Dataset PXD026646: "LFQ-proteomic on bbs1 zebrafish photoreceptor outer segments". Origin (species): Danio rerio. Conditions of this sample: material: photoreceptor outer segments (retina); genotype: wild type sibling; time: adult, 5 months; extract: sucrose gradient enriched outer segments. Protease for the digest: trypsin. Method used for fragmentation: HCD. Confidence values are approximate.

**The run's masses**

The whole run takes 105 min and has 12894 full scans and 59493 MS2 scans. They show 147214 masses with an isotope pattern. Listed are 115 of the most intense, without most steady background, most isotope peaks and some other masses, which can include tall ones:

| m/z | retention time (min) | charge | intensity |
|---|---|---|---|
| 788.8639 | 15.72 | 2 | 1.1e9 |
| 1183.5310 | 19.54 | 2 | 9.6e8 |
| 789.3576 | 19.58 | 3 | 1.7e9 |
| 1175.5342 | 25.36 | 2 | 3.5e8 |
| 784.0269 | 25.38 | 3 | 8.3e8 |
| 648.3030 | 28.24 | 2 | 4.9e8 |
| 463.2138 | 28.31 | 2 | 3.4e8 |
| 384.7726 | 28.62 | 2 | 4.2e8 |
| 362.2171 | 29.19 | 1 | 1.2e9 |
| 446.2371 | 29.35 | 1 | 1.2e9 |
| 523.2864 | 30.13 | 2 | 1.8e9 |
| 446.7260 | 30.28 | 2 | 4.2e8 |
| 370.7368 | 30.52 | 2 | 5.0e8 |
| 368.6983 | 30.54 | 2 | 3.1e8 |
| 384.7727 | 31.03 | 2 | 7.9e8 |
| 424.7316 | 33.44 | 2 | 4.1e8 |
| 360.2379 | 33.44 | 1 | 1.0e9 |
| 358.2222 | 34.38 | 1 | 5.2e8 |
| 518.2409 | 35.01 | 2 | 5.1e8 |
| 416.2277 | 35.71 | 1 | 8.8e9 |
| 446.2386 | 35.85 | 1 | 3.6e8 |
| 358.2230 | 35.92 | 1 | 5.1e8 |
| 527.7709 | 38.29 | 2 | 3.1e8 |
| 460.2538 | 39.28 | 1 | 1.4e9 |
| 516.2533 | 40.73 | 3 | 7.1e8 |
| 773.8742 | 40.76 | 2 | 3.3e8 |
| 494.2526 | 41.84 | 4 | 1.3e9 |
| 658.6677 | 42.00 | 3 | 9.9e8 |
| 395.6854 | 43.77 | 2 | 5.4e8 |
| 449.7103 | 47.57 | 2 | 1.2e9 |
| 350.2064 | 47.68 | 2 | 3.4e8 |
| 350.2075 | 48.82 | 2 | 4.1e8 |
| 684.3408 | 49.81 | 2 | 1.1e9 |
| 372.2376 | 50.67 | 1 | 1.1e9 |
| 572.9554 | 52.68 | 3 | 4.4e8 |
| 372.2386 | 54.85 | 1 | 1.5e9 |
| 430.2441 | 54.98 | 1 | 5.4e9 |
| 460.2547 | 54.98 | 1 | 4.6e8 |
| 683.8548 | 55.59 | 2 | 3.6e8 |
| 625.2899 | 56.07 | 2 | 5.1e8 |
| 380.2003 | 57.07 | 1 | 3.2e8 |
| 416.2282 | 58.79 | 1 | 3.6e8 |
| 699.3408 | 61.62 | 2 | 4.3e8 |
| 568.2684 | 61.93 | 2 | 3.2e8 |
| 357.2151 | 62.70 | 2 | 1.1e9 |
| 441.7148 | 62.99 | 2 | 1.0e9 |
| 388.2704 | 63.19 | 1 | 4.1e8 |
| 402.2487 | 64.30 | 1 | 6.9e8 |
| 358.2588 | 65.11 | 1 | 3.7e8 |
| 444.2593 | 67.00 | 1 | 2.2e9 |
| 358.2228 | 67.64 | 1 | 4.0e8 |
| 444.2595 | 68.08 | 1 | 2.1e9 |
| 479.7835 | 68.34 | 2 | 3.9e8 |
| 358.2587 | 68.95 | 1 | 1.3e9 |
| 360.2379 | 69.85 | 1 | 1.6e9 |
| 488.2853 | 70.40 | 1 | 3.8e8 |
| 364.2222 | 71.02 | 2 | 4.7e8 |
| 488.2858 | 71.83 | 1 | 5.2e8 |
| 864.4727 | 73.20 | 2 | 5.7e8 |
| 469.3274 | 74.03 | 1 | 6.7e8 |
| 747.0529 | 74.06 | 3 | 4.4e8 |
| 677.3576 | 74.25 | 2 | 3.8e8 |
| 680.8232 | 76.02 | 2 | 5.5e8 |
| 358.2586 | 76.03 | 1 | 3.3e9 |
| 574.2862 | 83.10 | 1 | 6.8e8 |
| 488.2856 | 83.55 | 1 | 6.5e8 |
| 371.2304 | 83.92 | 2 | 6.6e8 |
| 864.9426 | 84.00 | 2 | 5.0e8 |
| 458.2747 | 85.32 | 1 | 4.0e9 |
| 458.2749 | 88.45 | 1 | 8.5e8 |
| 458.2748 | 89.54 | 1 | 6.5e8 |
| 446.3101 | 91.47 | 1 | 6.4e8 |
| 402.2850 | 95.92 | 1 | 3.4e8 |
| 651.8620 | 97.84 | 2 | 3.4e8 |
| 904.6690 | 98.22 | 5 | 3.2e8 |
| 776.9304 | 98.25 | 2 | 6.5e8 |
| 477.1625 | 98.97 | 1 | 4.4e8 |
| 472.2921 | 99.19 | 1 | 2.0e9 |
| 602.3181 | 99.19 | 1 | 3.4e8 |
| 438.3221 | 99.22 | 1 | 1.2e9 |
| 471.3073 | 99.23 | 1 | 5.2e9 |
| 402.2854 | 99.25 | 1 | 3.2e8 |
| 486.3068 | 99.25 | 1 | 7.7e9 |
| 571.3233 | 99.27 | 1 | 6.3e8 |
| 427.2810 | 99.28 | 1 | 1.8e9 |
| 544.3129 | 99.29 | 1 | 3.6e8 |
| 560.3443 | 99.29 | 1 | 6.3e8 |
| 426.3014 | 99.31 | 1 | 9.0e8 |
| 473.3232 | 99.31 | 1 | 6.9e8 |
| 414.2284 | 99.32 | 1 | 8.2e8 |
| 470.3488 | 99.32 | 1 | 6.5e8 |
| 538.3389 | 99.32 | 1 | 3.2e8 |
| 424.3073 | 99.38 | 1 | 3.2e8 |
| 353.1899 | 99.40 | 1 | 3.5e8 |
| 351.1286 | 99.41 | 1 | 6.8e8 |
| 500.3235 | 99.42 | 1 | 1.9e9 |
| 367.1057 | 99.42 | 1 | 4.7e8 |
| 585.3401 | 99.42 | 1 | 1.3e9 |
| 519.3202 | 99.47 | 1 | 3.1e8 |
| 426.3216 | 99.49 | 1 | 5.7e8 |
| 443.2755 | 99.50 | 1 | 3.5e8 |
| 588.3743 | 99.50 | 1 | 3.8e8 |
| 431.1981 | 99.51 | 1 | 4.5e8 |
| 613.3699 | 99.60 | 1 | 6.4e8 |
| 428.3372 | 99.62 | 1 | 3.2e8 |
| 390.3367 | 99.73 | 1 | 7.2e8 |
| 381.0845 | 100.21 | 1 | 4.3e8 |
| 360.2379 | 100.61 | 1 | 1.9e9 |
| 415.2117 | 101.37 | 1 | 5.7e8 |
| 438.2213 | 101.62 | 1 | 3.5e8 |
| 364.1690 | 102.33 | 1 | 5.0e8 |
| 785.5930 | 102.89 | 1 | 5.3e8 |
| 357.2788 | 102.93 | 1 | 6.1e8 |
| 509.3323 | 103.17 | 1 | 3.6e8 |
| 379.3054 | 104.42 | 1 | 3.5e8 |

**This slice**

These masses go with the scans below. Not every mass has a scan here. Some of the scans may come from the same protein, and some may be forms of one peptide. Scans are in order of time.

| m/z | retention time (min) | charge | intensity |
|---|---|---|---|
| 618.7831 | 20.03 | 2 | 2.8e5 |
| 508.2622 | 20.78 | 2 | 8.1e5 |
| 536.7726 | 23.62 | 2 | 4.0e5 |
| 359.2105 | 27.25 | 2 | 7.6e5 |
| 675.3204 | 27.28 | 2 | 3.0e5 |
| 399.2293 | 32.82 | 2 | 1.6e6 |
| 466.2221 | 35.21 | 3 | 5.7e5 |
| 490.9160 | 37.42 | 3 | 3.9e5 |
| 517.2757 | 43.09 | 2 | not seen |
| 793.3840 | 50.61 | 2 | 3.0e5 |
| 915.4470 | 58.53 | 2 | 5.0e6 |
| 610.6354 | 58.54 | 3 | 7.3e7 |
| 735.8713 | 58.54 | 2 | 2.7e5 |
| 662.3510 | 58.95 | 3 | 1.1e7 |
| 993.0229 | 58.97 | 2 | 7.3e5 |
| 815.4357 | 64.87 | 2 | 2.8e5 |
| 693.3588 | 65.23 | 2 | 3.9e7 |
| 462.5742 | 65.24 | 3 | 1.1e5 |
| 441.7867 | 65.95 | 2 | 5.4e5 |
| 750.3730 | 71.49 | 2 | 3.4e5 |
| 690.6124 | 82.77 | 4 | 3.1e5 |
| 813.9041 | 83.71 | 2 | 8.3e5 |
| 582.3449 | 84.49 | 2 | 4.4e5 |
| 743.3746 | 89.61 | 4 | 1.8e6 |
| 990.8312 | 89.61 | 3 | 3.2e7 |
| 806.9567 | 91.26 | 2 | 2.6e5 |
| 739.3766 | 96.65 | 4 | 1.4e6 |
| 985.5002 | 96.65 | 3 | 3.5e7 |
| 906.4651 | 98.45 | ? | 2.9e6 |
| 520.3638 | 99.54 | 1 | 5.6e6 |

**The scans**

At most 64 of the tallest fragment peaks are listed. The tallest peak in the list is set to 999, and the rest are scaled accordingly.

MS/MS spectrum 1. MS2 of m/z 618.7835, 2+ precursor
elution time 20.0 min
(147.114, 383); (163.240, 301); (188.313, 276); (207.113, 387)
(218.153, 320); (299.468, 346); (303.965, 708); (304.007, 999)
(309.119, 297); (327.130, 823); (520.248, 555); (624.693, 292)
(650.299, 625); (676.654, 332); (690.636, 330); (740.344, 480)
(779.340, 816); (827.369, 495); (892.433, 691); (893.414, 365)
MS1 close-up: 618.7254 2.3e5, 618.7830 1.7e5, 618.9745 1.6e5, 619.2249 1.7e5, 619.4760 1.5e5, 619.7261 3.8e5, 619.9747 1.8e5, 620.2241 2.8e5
Candidate peptides: {"ESQLEESTDAK": 0.99}
Source protein: Caskin-1 isoform X1 (si:dkeyp-9d4.3, A0A8M3AXR1)
Peaks accounted for: y1 at 147.114, y2 at 218.153, b3-H2O at 327.130, y6 at 650.299, y7 at 779.340, y8 at 892.433

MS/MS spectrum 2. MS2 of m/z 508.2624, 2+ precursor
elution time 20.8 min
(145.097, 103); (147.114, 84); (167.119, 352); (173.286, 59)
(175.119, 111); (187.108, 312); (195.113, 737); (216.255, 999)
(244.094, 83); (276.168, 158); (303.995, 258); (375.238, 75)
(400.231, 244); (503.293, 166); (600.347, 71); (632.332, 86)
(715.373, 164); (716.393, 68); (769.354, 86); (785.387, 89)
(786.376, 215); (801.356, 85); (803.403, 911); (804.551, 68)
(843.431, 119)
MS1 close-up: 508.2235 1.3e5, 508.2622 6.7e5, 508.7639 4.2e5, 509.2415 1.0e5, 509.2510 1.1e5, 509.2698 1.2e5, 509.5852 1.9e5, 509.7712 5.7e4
Candidate peptides: {"ATQDSLPQR": 0.90}
Source protein: Alpha-mannosidase 2x isoform X1 (man2a2, A0AC58IXE3)
Peaks accounted for: a2 at 145.097, y1 at 175.119, y3 at 400.231, y5 at 600.347, y6 at 715.373, y7 at 843.431

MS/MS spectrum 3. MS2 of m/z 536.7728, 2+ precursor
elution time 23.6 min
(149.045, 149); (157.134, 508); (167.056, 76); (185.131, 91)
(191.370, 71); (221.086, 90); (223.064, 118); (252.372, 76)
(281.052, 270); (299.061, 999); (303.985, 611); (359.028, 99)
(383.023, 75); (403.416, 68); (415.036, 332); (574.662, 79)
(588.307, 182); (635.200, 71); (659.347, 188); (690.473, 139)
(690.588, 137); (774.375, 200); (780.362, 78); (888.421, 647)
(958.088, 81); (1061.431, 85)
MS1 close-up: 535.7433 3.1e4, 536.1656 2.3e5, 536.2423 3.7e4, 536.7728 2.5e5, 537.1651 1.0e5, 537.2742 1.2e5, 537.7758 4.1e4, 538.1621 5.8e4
Candidate peptides: {"AINDANVAER": 0.90}
Source protein: Alpha-mannosidase 2x isoform X1 (man2a2, A0AC58IXE3)
Peaks accounted for: a2 at 157.134, b2 at 185.131, y5 at 588.307, y6 at 659.347, y7 at 774.375, y8 at 888.421

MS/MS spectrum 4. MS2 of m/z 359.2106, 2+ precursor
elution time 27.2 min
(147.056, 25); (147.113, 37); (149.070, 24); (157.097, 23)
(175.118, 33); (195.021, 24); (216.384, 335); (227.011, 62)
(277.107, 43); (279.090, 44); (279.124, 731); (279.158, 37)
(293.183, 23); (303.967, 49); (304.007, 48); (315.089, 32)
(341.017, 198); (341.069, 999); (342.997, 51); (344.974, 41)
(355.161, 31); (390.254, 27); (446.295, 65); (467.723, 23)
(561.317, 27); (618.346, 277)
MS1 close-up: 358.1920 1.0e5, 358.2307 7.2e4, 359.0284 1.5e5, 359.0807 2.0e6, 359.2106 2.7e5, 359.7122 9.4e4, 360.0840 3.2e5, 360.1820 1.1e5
Candidate peptides: {"VGDLSVK": 0.90}
Source protein: SEC14-like lipid-binding 8 (sec14l8, A2BIR0)
Peaks accounted for: y1 at 147.113, b2 at 157.097, y4 at 446.295, y5 at 561.317, y6 at 618.346

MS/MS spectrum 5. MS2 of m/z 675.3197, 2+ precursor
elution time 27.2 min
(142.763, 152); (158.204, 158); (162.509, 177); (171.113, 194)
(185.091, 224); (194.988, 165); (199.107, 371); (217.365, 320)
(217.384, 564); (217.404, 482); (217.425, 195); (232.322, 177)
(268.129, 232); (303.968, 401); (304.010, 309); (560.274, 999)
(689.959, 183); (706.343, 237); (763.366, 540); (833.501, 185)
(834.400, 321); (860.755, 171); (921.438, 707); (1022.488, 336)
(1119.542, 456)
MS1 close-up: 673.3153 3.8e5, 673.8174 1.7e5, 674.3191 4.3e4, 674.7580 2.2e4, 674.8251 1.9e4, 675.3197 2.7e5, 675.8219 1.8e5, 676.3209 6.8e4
Candidate peptides: {"ETPTSAGPNSFNK": 0.99}
Source protein: PEST proteolytic signal-containing nuclear protein (pcnp, B8JKI0)
Peaks accounted for: int. TP-CO at 171.113, int. TP at 199.107, y11^2+ at 560.274, y6 at 706.343, y7 at 763.366, y8 at 834.400, y9 at 921.438, y10 at 1022.488, y11 at 1119.542

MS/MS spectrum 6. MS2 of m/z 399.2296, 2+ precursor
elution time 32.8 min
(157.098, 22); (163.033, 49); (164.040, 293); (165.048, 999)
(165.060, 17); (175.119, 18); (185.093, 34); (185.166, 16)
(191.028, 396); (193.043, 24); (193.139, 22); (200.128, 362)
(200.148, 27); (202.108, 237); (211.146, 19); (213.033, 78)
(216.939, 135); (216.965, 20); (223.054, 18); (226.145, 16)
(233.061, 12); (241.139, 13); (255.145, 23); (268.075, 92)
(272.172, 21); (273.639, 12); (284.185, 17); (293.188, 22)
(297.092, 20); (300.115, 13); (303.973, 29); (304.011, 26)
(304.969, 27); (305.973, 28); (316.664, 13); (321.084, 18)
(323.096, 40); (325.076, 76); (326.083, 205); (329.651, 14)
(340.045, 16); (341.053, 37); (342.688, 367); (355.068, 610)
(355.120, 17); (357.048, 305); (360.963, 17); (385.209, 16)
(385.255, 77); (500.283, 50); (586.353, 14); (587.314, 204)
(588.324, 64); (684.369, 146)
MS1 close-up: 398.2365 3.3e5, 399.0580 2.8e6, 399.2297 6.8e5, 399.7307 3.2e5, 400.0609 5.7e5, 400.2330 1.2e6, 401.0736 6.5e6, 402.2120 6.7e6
Candidate peptides: {"IPSDIPR": 0.99}
Source protein: sn-1-specific diacylglycerol lipase ABHD11 (abhd11, Q6DRD9)
Peaks accounted for: y1 at 175.119, b2 at 211.146, y2-NH3 at 255.145, y2 at 272.172, y6^2+ at 342.688, y3 at 385.255, y4 at 500.283, y5 at 587.314, y6 at 684.369

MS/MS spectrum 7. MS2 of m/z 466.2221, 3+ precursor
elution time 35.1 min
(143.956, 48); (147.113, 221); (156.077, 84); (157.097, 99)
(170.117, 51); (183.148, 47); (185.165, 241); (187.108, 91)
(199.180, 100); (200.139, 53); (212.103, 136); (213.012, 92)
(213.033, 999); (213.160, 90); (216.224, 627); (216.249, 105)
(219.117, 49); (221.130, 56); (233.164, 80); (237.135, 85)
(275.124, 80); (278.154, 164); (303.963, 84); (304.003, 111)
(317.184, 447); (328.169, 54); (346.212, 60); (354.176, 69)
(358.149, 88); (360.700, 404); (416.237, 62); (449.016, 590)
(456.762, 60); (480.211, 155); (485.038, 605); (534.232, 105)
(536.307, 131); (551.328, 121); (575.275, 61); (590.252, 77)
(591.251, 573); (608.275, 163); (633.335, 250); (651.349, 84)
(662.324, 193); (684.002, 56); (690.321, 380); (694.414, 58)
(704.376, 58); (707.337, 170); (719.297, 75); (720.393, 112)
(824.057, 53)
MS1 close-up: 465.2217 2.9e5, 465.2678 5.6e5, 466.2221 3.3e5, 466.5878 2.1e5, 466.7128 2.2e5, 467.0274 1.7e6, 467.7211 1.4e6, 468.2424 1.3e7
Candidate peptides: {"RFDDGVVQSDMK": 0.99}
Source protein: a variant or close relative of Heat shock cognate 71 kDa protein (hspa8, Q90473)
Peaks accounted for: y1 at 147.113, y2 at 278.154, y6^2+ at 354.176, y4 at 480.211, b4 at 534.232, y5-H2O at 590.252, b5 at 591.251, y5 at 608.275, a6 at 662.324, b6 at 690.321, y6 at 707.337

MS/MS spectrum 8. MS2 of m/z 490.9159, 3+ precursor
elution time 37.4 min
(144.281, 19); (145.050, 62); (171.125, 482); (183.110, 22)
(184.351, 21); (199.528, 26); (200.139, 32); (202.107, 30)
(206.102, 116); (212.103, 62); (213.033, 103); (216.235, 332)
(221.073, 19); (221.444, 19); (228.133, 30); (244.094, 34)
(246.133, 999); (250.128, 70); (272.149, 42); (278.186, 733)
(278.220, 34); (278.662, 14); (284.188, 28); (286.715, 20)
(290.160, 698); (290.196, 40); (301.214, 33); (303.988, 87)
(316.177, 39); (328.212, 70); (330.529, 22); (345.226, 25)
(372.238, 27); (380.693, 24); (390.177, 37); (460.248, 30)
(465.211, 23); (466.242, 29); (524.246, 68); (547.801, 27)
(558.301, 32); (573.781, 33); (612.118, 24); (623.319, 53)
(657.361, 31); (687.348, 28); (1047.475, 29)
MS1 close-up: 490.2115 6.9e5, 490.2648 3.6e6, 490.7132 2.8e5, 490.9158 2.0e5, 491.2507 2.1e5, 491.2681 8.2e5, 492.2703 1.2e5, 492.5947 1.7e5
Candidate peptides: {"PNIVGTEHYDVAR": 0.90}
Source protein: ATP synthase subunit beta (atp5f1b, A8WGC6)
Peaks accounted for: b2 at 212.103, y3 at 345.226, y6^2+ at 380.693, y4 at 460.248, y9^2+ at 524.246, y10^2+ at 573.781, y5 at 623.319, y12^2+ at 687.348, y9 at 1047.475

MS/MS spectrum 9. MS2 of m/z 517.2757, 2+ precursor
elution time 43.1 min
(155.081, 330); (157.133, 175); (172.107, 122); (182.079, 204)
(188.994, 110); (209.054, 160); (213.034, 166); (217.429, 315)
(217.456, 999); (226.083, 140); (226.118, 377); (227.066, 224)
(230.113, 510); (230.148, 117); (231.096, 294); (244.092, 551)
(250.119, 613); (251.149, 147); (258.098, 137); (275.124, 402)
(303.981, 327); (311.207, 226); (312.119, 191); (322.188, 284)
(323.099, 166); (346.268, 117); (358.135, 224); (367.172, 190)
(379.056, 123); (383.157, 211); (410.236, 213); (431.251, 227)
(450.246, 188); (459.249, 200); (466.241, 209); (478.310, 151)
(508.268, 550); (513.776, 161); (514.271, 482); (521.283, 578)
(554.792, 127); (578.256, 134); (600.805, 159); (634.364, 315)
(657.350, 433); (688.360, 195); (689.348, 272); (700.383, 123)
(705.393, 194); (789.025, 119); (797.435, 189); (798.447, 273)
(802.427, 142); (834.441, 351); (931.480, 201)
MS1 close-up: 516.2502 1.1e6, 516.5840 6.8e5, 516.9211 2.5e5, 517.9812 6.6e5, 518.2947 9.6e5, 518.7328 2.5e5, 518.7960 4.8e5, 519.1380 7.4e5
Candidate peptides: {"QAEALAQFR": 0.99}
Source protein: SEC14-like lipid-binding 8 (sec14l8, A2BIR0)
Peaks accounted for: a2 at 172.107, b3-NH3 at 312.119, y2 at 322.188, b4-NH3 at 383.157, y3 at 450.246, p-H2O^2+ at 508.268, y4 at 521.283, y5 at 634.364, y6 at 705.393, y7 at 834.441

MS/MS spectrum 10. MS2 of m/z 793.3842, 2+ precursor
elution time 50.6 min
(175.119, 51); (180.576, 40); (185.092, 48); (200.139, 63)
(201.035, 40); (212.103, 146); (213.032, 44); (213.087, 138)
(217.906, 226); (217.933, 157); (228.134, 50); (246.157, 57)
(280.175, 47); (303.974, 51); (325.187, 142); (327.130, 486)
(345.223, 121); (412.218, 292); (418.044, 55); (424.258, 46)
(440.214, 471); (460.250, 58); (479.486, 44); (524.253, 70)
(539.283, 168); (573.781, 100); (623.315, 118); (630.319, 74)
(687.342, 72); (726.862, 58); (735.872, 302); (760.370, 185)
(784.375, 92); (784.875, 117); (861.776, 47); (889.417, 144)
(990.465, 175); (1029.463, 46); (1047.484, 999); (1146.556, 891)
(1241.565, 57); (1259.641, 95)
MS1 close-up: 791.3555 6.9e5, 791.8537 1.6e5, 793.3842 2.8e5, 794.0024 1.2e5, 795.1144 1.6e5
Compared with scan 8, this peptide measures about 115.03 Da heavier. The peaks in common include that scan's y3, y4, y5, y9, y9^2+, y10^2+ and y12^2+. Moved by the same mass: that scan's b2 to 327.130 (b3 here).
Candidate peptides: {"DPNIVGTEHYDVAR": 0.99}
Source protein: ATP synthase subunit beta (atp5f1b, A8WGC6)
Peaks accounted for: y1 at 175.119, a2 at 185.092, int. NI-CO at 200.139, int. PN at 212.103, b2 at 213.087, int. NI at 228.134, y2 at 246.157, int. PNI at 325.187, b3 at 327.130, y3 at 345.223, a4 at 412.218, int. PNIV at 424.258, b4 at 440.214, y4 at 460.250, y9^2+ at 524.253, b5 at 539.283, y10^2+ at 573.781, y5 at 623.315, y11^2+ at 630.319, y12^2+ at 687.342, y13-H2O^2+ at 726.862, y13^2+ at 735.872, y6 at 760.370, p-H2O^2+ at 784.375, p-NH3^2+ at 784.875, y7 at 889.417, y8 at 990.465, y9 at 1047.484, y10 at 1146.556, y11 at 1259.641

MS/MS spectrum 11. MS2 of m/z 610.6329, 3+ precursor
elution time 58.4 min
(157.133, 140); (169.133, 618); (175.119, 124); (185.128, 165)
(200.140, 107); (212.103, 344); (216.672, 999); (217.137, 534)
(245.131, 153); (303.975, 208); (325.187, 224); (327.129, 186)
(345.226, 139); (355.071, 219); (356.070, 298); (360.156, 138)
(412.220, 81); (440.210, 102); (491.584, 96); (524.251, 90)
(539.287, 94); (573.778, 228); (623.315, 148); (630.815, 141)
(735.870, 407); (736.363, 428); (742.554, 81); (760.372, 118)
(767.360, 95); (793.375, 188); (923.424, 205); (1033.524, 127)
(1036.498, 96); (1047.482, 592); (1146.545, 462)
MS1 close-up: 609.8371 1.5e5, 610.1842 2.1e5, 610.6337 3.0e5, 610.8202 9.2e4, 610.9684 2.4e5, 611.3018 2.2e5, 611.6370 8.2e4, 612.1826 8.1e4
Relative to scan 10, the neutral mass is about 244.12 Da heavier. Recurring here: that scan's y3, y5, y6, y9, y9^2+, y10, y10^2+ and y13^2+.
Candidate peptides: {"IMDPNIVGTEHYDVAR": 0.99}
Source protein: ATP synthase subunit beta (atp5f1b, A8WGC6)
Peaks accounted for: y1 at 175.119, a2 at 217.137, b2 at 245.131, int. PNI at 325.187, int. DPN at 327.129, y3 at 345.226, b3 at 360.156, y9^2+ at 524.251, y10^2+ at 573.778, y5 at 623.315, y13^2+ at 735.870, y6 at 760.372, y14^2+ at 793.375, y9 at 1047.482, y10 at 1146.545

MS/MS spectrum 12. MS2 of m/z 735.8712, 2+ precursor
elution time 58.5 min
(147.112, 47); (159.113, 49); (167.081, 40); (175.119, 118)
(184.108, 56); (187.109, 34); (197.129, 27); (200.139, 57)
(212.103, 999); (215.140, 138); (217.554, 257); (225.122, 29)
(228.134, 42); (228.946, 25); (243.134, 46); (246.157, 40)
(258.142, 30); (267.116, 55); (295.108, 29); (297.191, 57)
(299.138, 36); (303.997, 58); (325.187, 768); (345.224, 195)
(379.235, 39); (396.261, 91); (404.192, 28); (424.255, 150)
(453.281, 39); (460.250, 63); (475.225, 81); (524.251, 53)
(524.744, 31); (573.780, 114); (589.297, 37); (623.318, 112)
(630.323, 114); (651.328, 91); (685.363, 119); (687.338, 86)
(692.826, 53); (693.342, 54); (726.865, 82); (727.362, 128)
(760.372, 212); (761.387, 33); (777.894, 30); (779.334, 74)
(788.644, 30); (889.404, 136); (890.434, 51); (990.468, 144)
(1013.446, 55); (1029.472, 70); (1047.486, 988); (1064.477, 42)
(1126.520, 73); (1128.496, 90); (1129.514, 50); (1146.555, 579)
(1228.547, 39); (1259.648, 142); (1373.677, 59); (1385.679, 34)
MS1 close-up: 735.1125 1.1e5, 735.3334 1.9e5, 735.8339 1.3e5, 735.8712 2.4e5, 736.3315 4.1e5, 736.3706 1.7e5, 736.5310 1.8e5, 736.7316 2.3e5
The same neutral mass as scan 8, at another charge, but 21 min later. Recurring here: scan 8's b2, y3, y4, y5, y9, y9^2+, y10^2+ and y12^2+.
Candidate peptides: {"PNIVGTEHYDVAR": 0.99}
Source protein: ATP synthase subunit beta (atp5f1b, A8WGC6)
Peaks accounted for: y1 at 175.119, a2 at 184.108, int. NI-CO at 200.139, b2 at 212.103, int. NI at 228.134, y2 at 246.157, int. VGT at 258.142, a3 at 297.191, b3 at 325.187, y3 at 345.224, a4 at 396.261, b4 at 424.255, y4 at 460.250, y9^2+ at 524.251, y10^2+ at 573.780, y5 at 623.318, y11^2+ at 630.323, y12^2+ at 687.338, p-H2O^2+ at 726.865, p-NH3^2+ at 727.362, y6 at 760.372, y7 at 889.404, y8 at 990.468, y9-H2O at 1029.472, y9 at 1047.486, b10 at 1126.520, y10-NH3 at 1129.514, y10 at 1146.555, y11 at 1259.648, y12 at 1373.677

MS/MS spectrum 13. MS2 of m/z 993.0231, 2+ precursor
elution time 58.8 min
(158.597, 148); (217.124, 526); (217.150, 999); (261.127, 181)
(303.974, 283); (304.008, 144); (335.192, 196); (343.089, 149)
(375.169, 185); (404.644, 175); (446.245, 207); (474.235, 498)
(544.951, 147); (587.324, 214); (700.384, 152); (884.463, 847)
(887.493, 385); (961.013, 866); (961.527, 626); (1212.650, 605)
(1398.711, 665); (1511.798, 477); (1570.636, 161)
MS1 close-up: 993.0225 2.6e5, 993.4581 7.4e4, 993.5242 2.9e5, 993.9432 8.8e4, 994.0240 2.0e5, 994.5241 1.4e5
Candidate peptides: {"IM(ox)NVIGEPIDERGPISTK": 0.90}
Source protein: ATP synthase subunit beta (atp5f1b, A8WGC6)
Peaks accounted for: b2 at 261.127, y3 at 335.192, b3 at 375.169, a4 at 446.245, b4 at 474.235, b5 at 587.324, y8 at 887.493, y11 at 1212.650, y13 at 1398.711, y14 at 1511.798

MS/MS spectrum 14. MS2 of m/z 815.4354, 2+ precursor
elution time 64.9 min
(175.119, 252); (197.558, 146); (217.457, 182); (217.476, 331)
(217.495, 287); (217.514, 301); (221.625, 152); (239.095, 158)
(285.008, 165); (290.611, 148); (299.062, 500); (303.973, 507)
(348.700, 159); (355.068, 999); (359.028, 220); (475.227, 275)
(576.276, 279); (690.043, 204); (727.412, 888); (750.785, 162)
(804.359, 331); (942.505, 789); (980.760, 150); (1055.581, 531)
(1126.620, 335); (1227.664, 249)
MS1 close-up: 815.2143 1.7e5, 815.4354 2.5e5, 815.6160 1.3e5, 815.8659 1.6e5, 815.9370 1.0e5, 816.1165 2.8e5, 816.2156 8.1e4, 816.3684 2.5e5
Candidate peptides: {"VAMTTALSQPNLVER": 0.90}
Source protein: sn-1-specific diacylglycerol lipase ABHD11 (abhd11, Q6DRD9)
Peaks accounted for: y1 at 175.119, y6 at 727.412, y8 at 942.505, y9 at 1055.581, y10 at 1126.620

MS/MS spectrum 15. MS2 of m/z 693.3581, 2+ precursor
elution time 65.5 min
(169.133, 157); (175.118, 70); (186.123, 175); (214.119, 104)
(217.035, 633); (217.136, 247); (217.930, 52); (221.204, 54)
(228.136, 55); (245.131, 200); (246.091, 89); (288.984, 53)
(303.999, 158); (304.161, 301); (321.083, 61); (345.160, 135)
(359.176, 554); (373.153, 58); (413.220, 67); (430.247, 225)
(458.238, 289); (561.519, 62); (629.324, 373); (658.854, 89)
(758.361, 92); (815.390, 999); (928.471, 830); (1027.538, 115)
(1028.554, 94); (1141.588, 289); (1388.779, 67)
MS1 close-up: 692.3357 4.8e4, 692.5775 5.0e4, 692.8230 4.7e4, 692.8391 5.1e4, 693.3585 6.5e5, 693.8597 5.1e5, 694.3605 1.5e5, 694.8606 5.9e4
Candidate peptides: {"IMNVIGEPIDER": 0.99}
Source protein: ATP synthase subunit beta (atp5f1b, A8WGC6)
Peaks accounted for: y1 at 175.118, int. NV-CO at 186.123, int. NV at 214.119, a2 at 217.136, b2 at 245.131, int. MN at 246.091, y2 at 304.161, int. MNV at 345.160, b3 at 359.176, a4 at 430.247, b4 at 458.238, y5 at 629.324, y6 at 758.361, y7 at 815.390, y8 at 928.471, y9 at 1027.538, y10 at 1141.588

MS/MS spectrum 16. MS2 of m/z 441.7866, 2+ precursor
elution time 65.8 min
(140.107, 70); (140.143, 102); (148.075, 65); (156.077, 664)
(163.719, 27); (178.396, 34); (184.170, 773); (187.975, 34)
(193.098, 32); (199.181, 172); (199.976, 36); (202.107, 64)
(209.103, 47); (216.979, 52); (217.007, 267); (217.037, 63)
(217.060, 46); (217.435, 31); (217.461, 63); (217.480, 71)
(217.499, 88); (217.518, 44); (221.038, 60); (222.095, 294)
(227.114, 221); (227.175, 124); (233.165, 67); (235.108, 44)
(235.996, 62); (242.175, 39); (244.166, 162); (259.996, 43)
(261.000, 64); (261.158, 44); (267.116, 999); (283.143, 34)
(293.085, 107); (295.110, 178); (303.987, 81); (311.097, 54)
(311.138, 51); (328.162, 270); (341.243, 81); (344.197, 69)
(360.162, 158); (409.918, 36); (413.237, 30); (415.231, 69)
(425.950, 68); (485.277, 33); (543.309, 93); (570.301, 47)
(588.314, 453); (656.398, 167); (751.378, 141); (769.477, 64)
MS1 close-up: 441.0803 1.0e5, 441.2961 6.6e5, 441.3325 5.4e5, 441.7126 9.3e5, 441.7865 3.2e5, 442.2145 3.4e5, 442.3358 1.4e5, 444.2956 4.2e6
Candidate peptides: {"ILLLGEPK": 0.90}
Source protein: Mitochondrial Rho GTPase 2 (rhot2, Q32LU1)
Peaks accounted for: a2 at 199.181, b2 at 227.175, y2 at 244.166, y5 at 543.309, y6 at 656.398, y7 at 769.477

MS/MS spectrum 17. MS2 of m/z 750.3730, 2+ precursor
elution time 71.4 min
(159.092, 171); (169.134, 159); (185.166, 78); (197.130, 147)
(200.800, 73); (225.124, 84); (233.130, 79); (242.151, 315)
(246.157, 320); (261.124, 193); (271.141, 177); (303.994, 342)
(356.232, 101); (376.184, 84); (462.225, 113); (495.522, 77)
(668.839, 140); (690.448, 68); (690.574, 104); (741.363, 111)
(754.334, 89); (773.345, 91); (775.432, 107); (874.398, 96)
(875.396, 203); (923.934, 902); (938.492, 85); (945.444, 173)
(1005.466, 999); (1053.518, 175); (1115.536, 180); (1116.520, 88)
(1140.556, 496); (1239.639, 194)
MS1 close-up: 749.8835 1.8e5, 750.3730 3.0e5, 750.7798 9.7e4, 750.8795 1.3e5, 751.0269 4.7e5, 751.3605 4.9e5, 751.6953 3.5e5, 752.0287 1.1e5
Candidate peptides: {"YPVSDYSLLTDAR": 0.99}
Source protein: Alpha-mannosidase 2x isoform X1 (man2a2, A0AC58IXE3)
Peaks accounted for: a2 at 233.130, y2 at 246.157, b2 at 261.124, y4 at 462.225, y12^2+ at 668.839, p-H2O^2+ at 741.363, y7 at 775.432, y8 at 938.492, y9 at 1053.518, y10 at 1140.556, y11 at 1239.639

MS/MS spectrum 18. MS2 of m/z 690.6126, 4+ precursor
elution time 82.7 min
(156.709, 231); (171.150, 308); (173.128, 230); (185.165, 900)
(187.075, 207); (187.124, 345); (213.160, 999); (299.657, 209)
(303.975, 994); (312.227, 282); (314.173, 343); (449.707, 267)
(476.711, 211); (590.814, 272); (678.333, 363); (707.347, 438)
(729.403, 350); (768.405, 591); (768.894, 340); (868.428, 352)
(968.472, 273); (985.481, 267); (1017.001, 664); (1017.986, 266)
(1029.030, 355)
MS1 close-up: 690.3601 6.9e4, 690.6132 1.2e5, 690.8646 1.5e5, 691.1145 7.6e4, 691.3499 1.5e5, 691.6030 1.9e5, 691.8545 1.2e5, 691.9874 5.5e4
Candidate peptides: {"LVVVDISPSLTSAHTNFHAYIQAM(ox)K as its M+1 isotope": 0.90}
Source protein: sn-1-specific diacylglycerol lipase ABHD11 (abhd11, Q6DRD9)
Peaks accounted for: a2 at 185.165, b2 at 213.160, b3 at 312.227, int. VVD at 314.173, y18^3+ at 678.333, y19^3+ at 707.347, y15^2+ at 868.428, y17^2+ at 968.472, y18^2+ at 1017.001

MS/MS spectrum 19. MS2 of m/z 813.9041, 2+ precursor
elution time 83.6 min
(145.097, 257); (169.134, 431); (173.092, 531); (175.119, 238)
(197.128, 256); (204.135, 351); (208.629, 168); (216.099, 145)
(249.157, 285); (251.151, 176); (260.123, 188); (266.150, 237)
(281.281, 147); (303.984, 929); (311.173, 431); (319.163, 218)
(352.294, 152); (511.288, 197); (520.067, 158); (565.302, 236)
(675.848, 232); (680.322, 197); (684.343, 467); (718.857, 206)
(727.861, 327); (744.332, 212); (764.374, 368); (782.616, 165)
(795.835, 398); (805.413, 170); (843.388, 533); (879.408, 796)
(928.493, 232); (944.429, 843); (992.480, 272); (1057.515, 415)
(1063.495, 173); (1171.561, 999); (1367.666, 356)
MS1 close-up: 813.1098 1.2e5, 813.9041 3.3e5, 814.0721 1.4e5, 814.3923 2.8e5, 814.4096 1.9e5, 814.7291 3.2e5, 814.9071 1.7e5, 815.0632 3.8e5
Candidate peptides: {"TASPVNLTYDVFDGK": 0.99}
Source protein: sn-1-specific diacylglycerol lipase ABHD11 (abhd11, Q6DRD9)
Peaks accounted for: a2 at 145.097, int. PV-CO at 169.134, b2 at 173.092, int. PV at 197.128, y2 at 204.135, b3 at 260.123, int. PVN at 311.173, y3 at 319.163, y5 at 565.302, y6 at 680.322, y12^2+ at 684.343, y13-H2O^2+ at 718.857, y13^2+ at 727.861, y7 at 843.388, y8 at 944.429, y9 at 1057.515, y10 at 1171.561, y12 at 1367.666

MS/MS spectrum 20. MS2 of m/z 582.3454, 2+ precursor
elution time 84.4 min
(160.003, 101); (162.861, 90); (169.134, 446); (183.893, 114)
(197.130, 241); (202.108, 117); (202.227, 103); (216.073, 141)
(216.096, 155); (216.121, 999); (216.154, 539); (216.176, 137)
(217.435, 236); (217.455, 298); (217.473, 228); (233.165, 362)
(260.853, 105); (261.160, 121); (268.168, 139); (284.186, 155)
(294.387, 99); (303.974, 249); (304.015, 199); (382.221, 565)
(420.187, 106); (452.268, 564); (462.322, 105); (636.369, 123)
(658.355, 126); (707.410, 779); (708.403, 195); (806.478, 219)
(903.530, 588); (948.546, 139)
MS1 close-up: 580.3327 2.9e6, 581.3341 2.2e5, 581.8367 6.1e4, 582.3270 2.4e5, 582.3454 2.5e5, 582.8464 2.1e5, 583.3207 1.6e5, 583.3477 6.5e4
Candidate peptides: {"LFPVAYNLVK": 0.90}
Source protein: SEC14-like lipid-binding 8 (sec14l8, A2BIR0)
Peaks accounted for: a2 at 233.165, b2 at 261.160, int. PVA at 268.168, y8^2+ at 452.268, y5 at 636.369, int. PVAYNL at 658.355, y6 at 707.410, y7 at 806.478, y8 at 903.530

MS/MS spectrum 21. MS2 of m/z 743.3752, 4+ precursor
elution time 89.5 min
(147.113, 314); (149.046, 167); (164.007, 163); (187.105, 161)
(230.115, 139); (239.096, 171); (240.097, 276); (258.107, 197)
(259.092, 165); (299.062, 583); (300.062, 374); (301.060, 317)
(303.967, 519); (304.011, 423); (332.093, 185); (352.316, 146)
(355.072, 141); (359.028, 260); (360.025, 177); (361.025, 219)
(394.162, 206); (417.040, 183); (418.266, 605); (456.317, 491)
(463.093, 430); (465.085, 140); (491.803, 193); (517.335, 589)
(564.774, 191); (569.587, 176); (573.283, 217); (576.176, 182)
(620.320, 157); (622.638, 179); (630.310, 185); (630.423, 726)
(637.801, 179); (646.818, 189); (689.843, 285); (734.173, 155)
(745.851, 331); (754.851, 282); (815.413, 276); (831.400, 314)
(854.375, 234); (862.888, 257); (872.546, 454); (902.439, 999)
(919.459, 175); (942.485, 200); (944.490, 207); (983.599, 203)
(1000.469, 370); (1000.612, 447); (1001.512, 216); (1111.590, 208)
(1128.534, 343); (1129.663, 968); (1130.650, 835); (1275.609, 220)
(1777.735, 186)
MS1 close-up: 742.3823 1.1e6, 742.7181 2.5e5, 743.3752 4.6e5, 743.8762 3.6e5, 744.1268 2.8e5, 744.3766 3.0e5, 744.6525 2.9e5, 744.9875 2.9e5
Candidate peptides: {"QTAPIHAEAPEFTDM(ox)SVEQEILVTGIK": 0.90}
Source protein: ATP synthase subunit beta (atp5f1b, A8WGC6)
Peaks accounted for: y1 at 147.113, b2 at 230.115, int. EQ-H2O at 240.097, int. EQ at 258.107, y4 at 418.266, y9-H2O^2+ at 491.803, y5 at 517.335, b11-NH3^2+ at 564.774, b11^2+ at 573.283, y6 at 630.423, b12^2+ at 646.818, b14-H2O^2+ at 745.851, b14^2+ at 754.851, b8-NH3 at 831.400, b16-H2O^2+ at 862.888, y8 at 872.546, b9-NH3 at 902.439, b9 at 919.459, y9 at 1000.612, b11-NH3 at 1128.534, y10 at 1129.663, b12-NH3 at 1275.609

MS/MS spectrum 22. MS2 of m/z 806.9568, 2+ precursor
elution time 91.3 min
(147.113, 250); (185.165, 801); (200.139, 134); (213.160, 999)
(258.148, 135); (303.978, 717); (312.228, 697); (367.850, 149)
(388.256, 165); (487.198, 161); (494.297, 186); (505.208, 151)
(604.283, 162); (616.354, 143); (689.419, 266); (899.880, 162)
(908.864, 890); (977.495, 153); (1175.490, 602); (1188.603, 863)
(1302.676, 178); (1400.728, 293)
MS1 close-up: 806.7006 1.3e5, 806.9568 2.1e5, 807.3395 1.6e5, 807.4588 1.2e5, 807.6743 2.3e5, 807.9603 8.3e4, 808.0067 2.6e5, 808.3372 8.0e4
Candidate peptides: {"VIVLGSNWQEVLQK": 0.90}
Source protein: SEC14-like lipid-binding 8 (sec14l8, A2BIR0)
Peaks accounted for: y1 at 147.113, a2 at 185.165, b2 at 213.160, y2-NH3 at 258.148, b3 at 312.228, y3 at 388.256, y10 at 1188.603

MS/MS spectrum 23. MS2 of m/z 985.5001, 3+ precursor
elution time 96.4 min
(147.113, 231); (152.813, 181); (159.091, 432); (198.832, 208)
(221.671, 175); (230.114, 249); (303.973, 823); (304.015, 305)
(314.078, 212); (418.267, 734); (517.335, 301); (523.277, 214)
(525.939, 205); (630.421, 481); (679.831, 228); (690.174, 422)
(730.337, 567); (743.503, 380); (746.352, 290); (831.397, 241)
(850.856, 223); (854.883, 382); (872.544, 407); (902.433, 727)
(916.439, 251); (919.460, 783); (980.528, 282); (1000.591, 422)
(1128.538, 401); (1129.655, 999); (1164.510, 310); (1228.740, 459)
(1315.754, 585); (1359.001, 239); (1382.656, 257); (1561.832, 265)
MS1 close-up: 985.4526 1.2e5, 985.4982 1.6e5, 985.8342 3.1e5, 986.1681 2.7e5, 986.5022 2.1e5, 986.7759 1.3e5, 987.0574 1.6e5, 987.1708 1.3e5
Compared with scan 21, the neutral mass is about 15.99 Da lighter. Recurring here: that scan's b9, y1, y4, y5, y6, y8, y9 and y10.
Candidate peptides: {"QTAPIHAEAPEFTDMSVEQEILVTGIK": 0.90}
Source protein: ATP synthase subunit beta (atp5f1b, A8WGC6)
Peaks accounted for: y1 at 147.113, b2 at 230.114, y4 at 418.267, y5 at 517.335, y6 at 630.421, y7 at 743.503, b14-NH3^2+ at 746.352, b8-NH3 at 831.397, b16-H2O^2+ at 854.883, y8 at 872.544, b9-NH3 at 902.433, b9 at 919.460, y9 at 1000.591, b11-NH3 at 1128.538, y10 at 1129.655, y12 at 1315.754, y14 at 1561.832

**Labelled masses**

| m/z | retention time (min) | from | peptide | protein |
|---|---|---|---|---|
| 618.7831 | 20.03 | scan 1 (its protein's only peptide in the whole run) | ESQLEESTDAK | si:dkeyp-9d4.3 (rests on one peptide) |
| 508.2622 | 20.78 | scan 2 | ATQDSLPQR | man2a2 |
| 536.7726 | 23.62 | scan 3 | AINDANVAER | man2a2 |
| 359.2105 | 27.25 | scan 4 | VGDLSVK | sec14l8 |
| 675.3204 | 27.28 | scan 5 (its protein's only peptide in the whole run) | ETPTSAGPNSFNK | pcnp (rests on one peptide) |
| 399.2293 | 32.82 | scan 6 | IPSDIPR | abhd11 |
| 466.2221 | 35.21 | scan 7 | RFDDGVVQSDMK | a variant or close relative of hspa8 |
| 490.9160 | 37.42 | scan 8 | PNIVGTEHYDVAR | atp5f1b |
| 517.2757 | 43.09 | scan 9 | QAEALAQFR | sec14l8 |
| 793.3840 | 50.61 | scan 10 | DPNIVGTEHYDVAR | atp5f1b |
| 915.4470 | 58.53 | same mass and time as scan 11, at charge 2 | IMDPNIVGTEHYDVAR | atp5f1b |
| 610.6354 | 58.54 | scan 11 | IMDPNIVGTEHYDVAR | atp5f1b |
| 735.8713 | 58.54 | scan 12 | PNIVGTEHYDVAR | atp5f1b |
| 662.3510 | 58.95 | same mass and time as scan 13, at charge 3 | IM(ox)NVIGEPIDERGPISTK | atp5f1b |
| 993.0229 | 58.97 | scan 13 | IM(ox)NVIGEPIDERGPISTK | atp5f1b |
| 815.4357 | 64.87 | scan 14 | VAMTTALSQPNLVER | abhd11 |
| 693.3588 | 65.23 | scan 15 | IMNVIGEPIDER | atp5f1b |
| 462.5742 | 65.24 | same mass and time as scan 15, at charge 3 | IMNVIGEPIDER | atp5f1b |
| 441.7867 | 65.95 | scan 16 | ILLLGEPK | rhot2 |
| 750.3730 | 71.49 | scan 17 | YPVSDYSLLTDAR | man2a2 |
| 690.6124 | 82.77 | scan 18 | LVVVDISPSLTSAHTNFHAYIQAM(ox)K as its M+1 isotope | abhd11 |
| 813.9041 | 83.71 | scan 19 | TASPVNLTYDVFDGK | abhd11 |
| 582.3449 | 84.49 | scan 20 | LFPVAYNLVK | sec14l8 |
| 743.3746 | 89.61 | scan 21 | QTAPIHAEAPEFTDM(ox)SVEQEILVTGIK | atp5f1b |
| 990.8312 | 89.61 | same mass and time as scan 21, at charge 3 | QTAPIHAEAPEFTDM(ox)SVEQEILVTGIK | atp5f1b |
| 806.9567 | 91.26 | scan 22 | VIVLGSNWQEVLQK | sec14l8 |
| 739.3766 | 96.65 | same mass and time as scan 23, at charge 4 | QTAPIHAEAPEFTDMSVEQEILVTGIK | atp5f1b |
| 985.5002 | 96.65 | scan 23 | QTAPIHAEAPEFTDMSVEQEILVTGIK | atp5f1b |
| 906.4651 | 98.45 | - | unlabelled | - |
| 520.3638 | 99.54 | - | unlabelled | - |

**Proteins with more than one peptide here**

- Scans 2, 3 and 17: 3 peptides of Alpha-mannosidase 2x isoform X1 (man2a2, A0AC58IXE3). These scans cover residues 390-399, 548-560 and 630-638 of its 1177 residues.
- Scans 4, 9, 20 and 22: 4 peptides of SEC14-like lipid-binding 8 (sec14l8, A2BIR0). These scans cover residues 5-20, 198-207 and 218-231 of its 395 residues.
- Scans 6, 14, 18 and 19: 4 peptides of sn-1-specific diacylglycerol lipase ABHD11 (abhd11, Q6DRD9). These scans cover residues 50-64, 147-186 and 190-196 of its 317 residues.
- Scans 8, 10, 11, 12, 13, 15, 21 and 23: 6 peptides of ATP synthase subunit beta (atp5f1b, A8WGC6). These scans cover residues 133-177 and 396-411 of its 517 residues.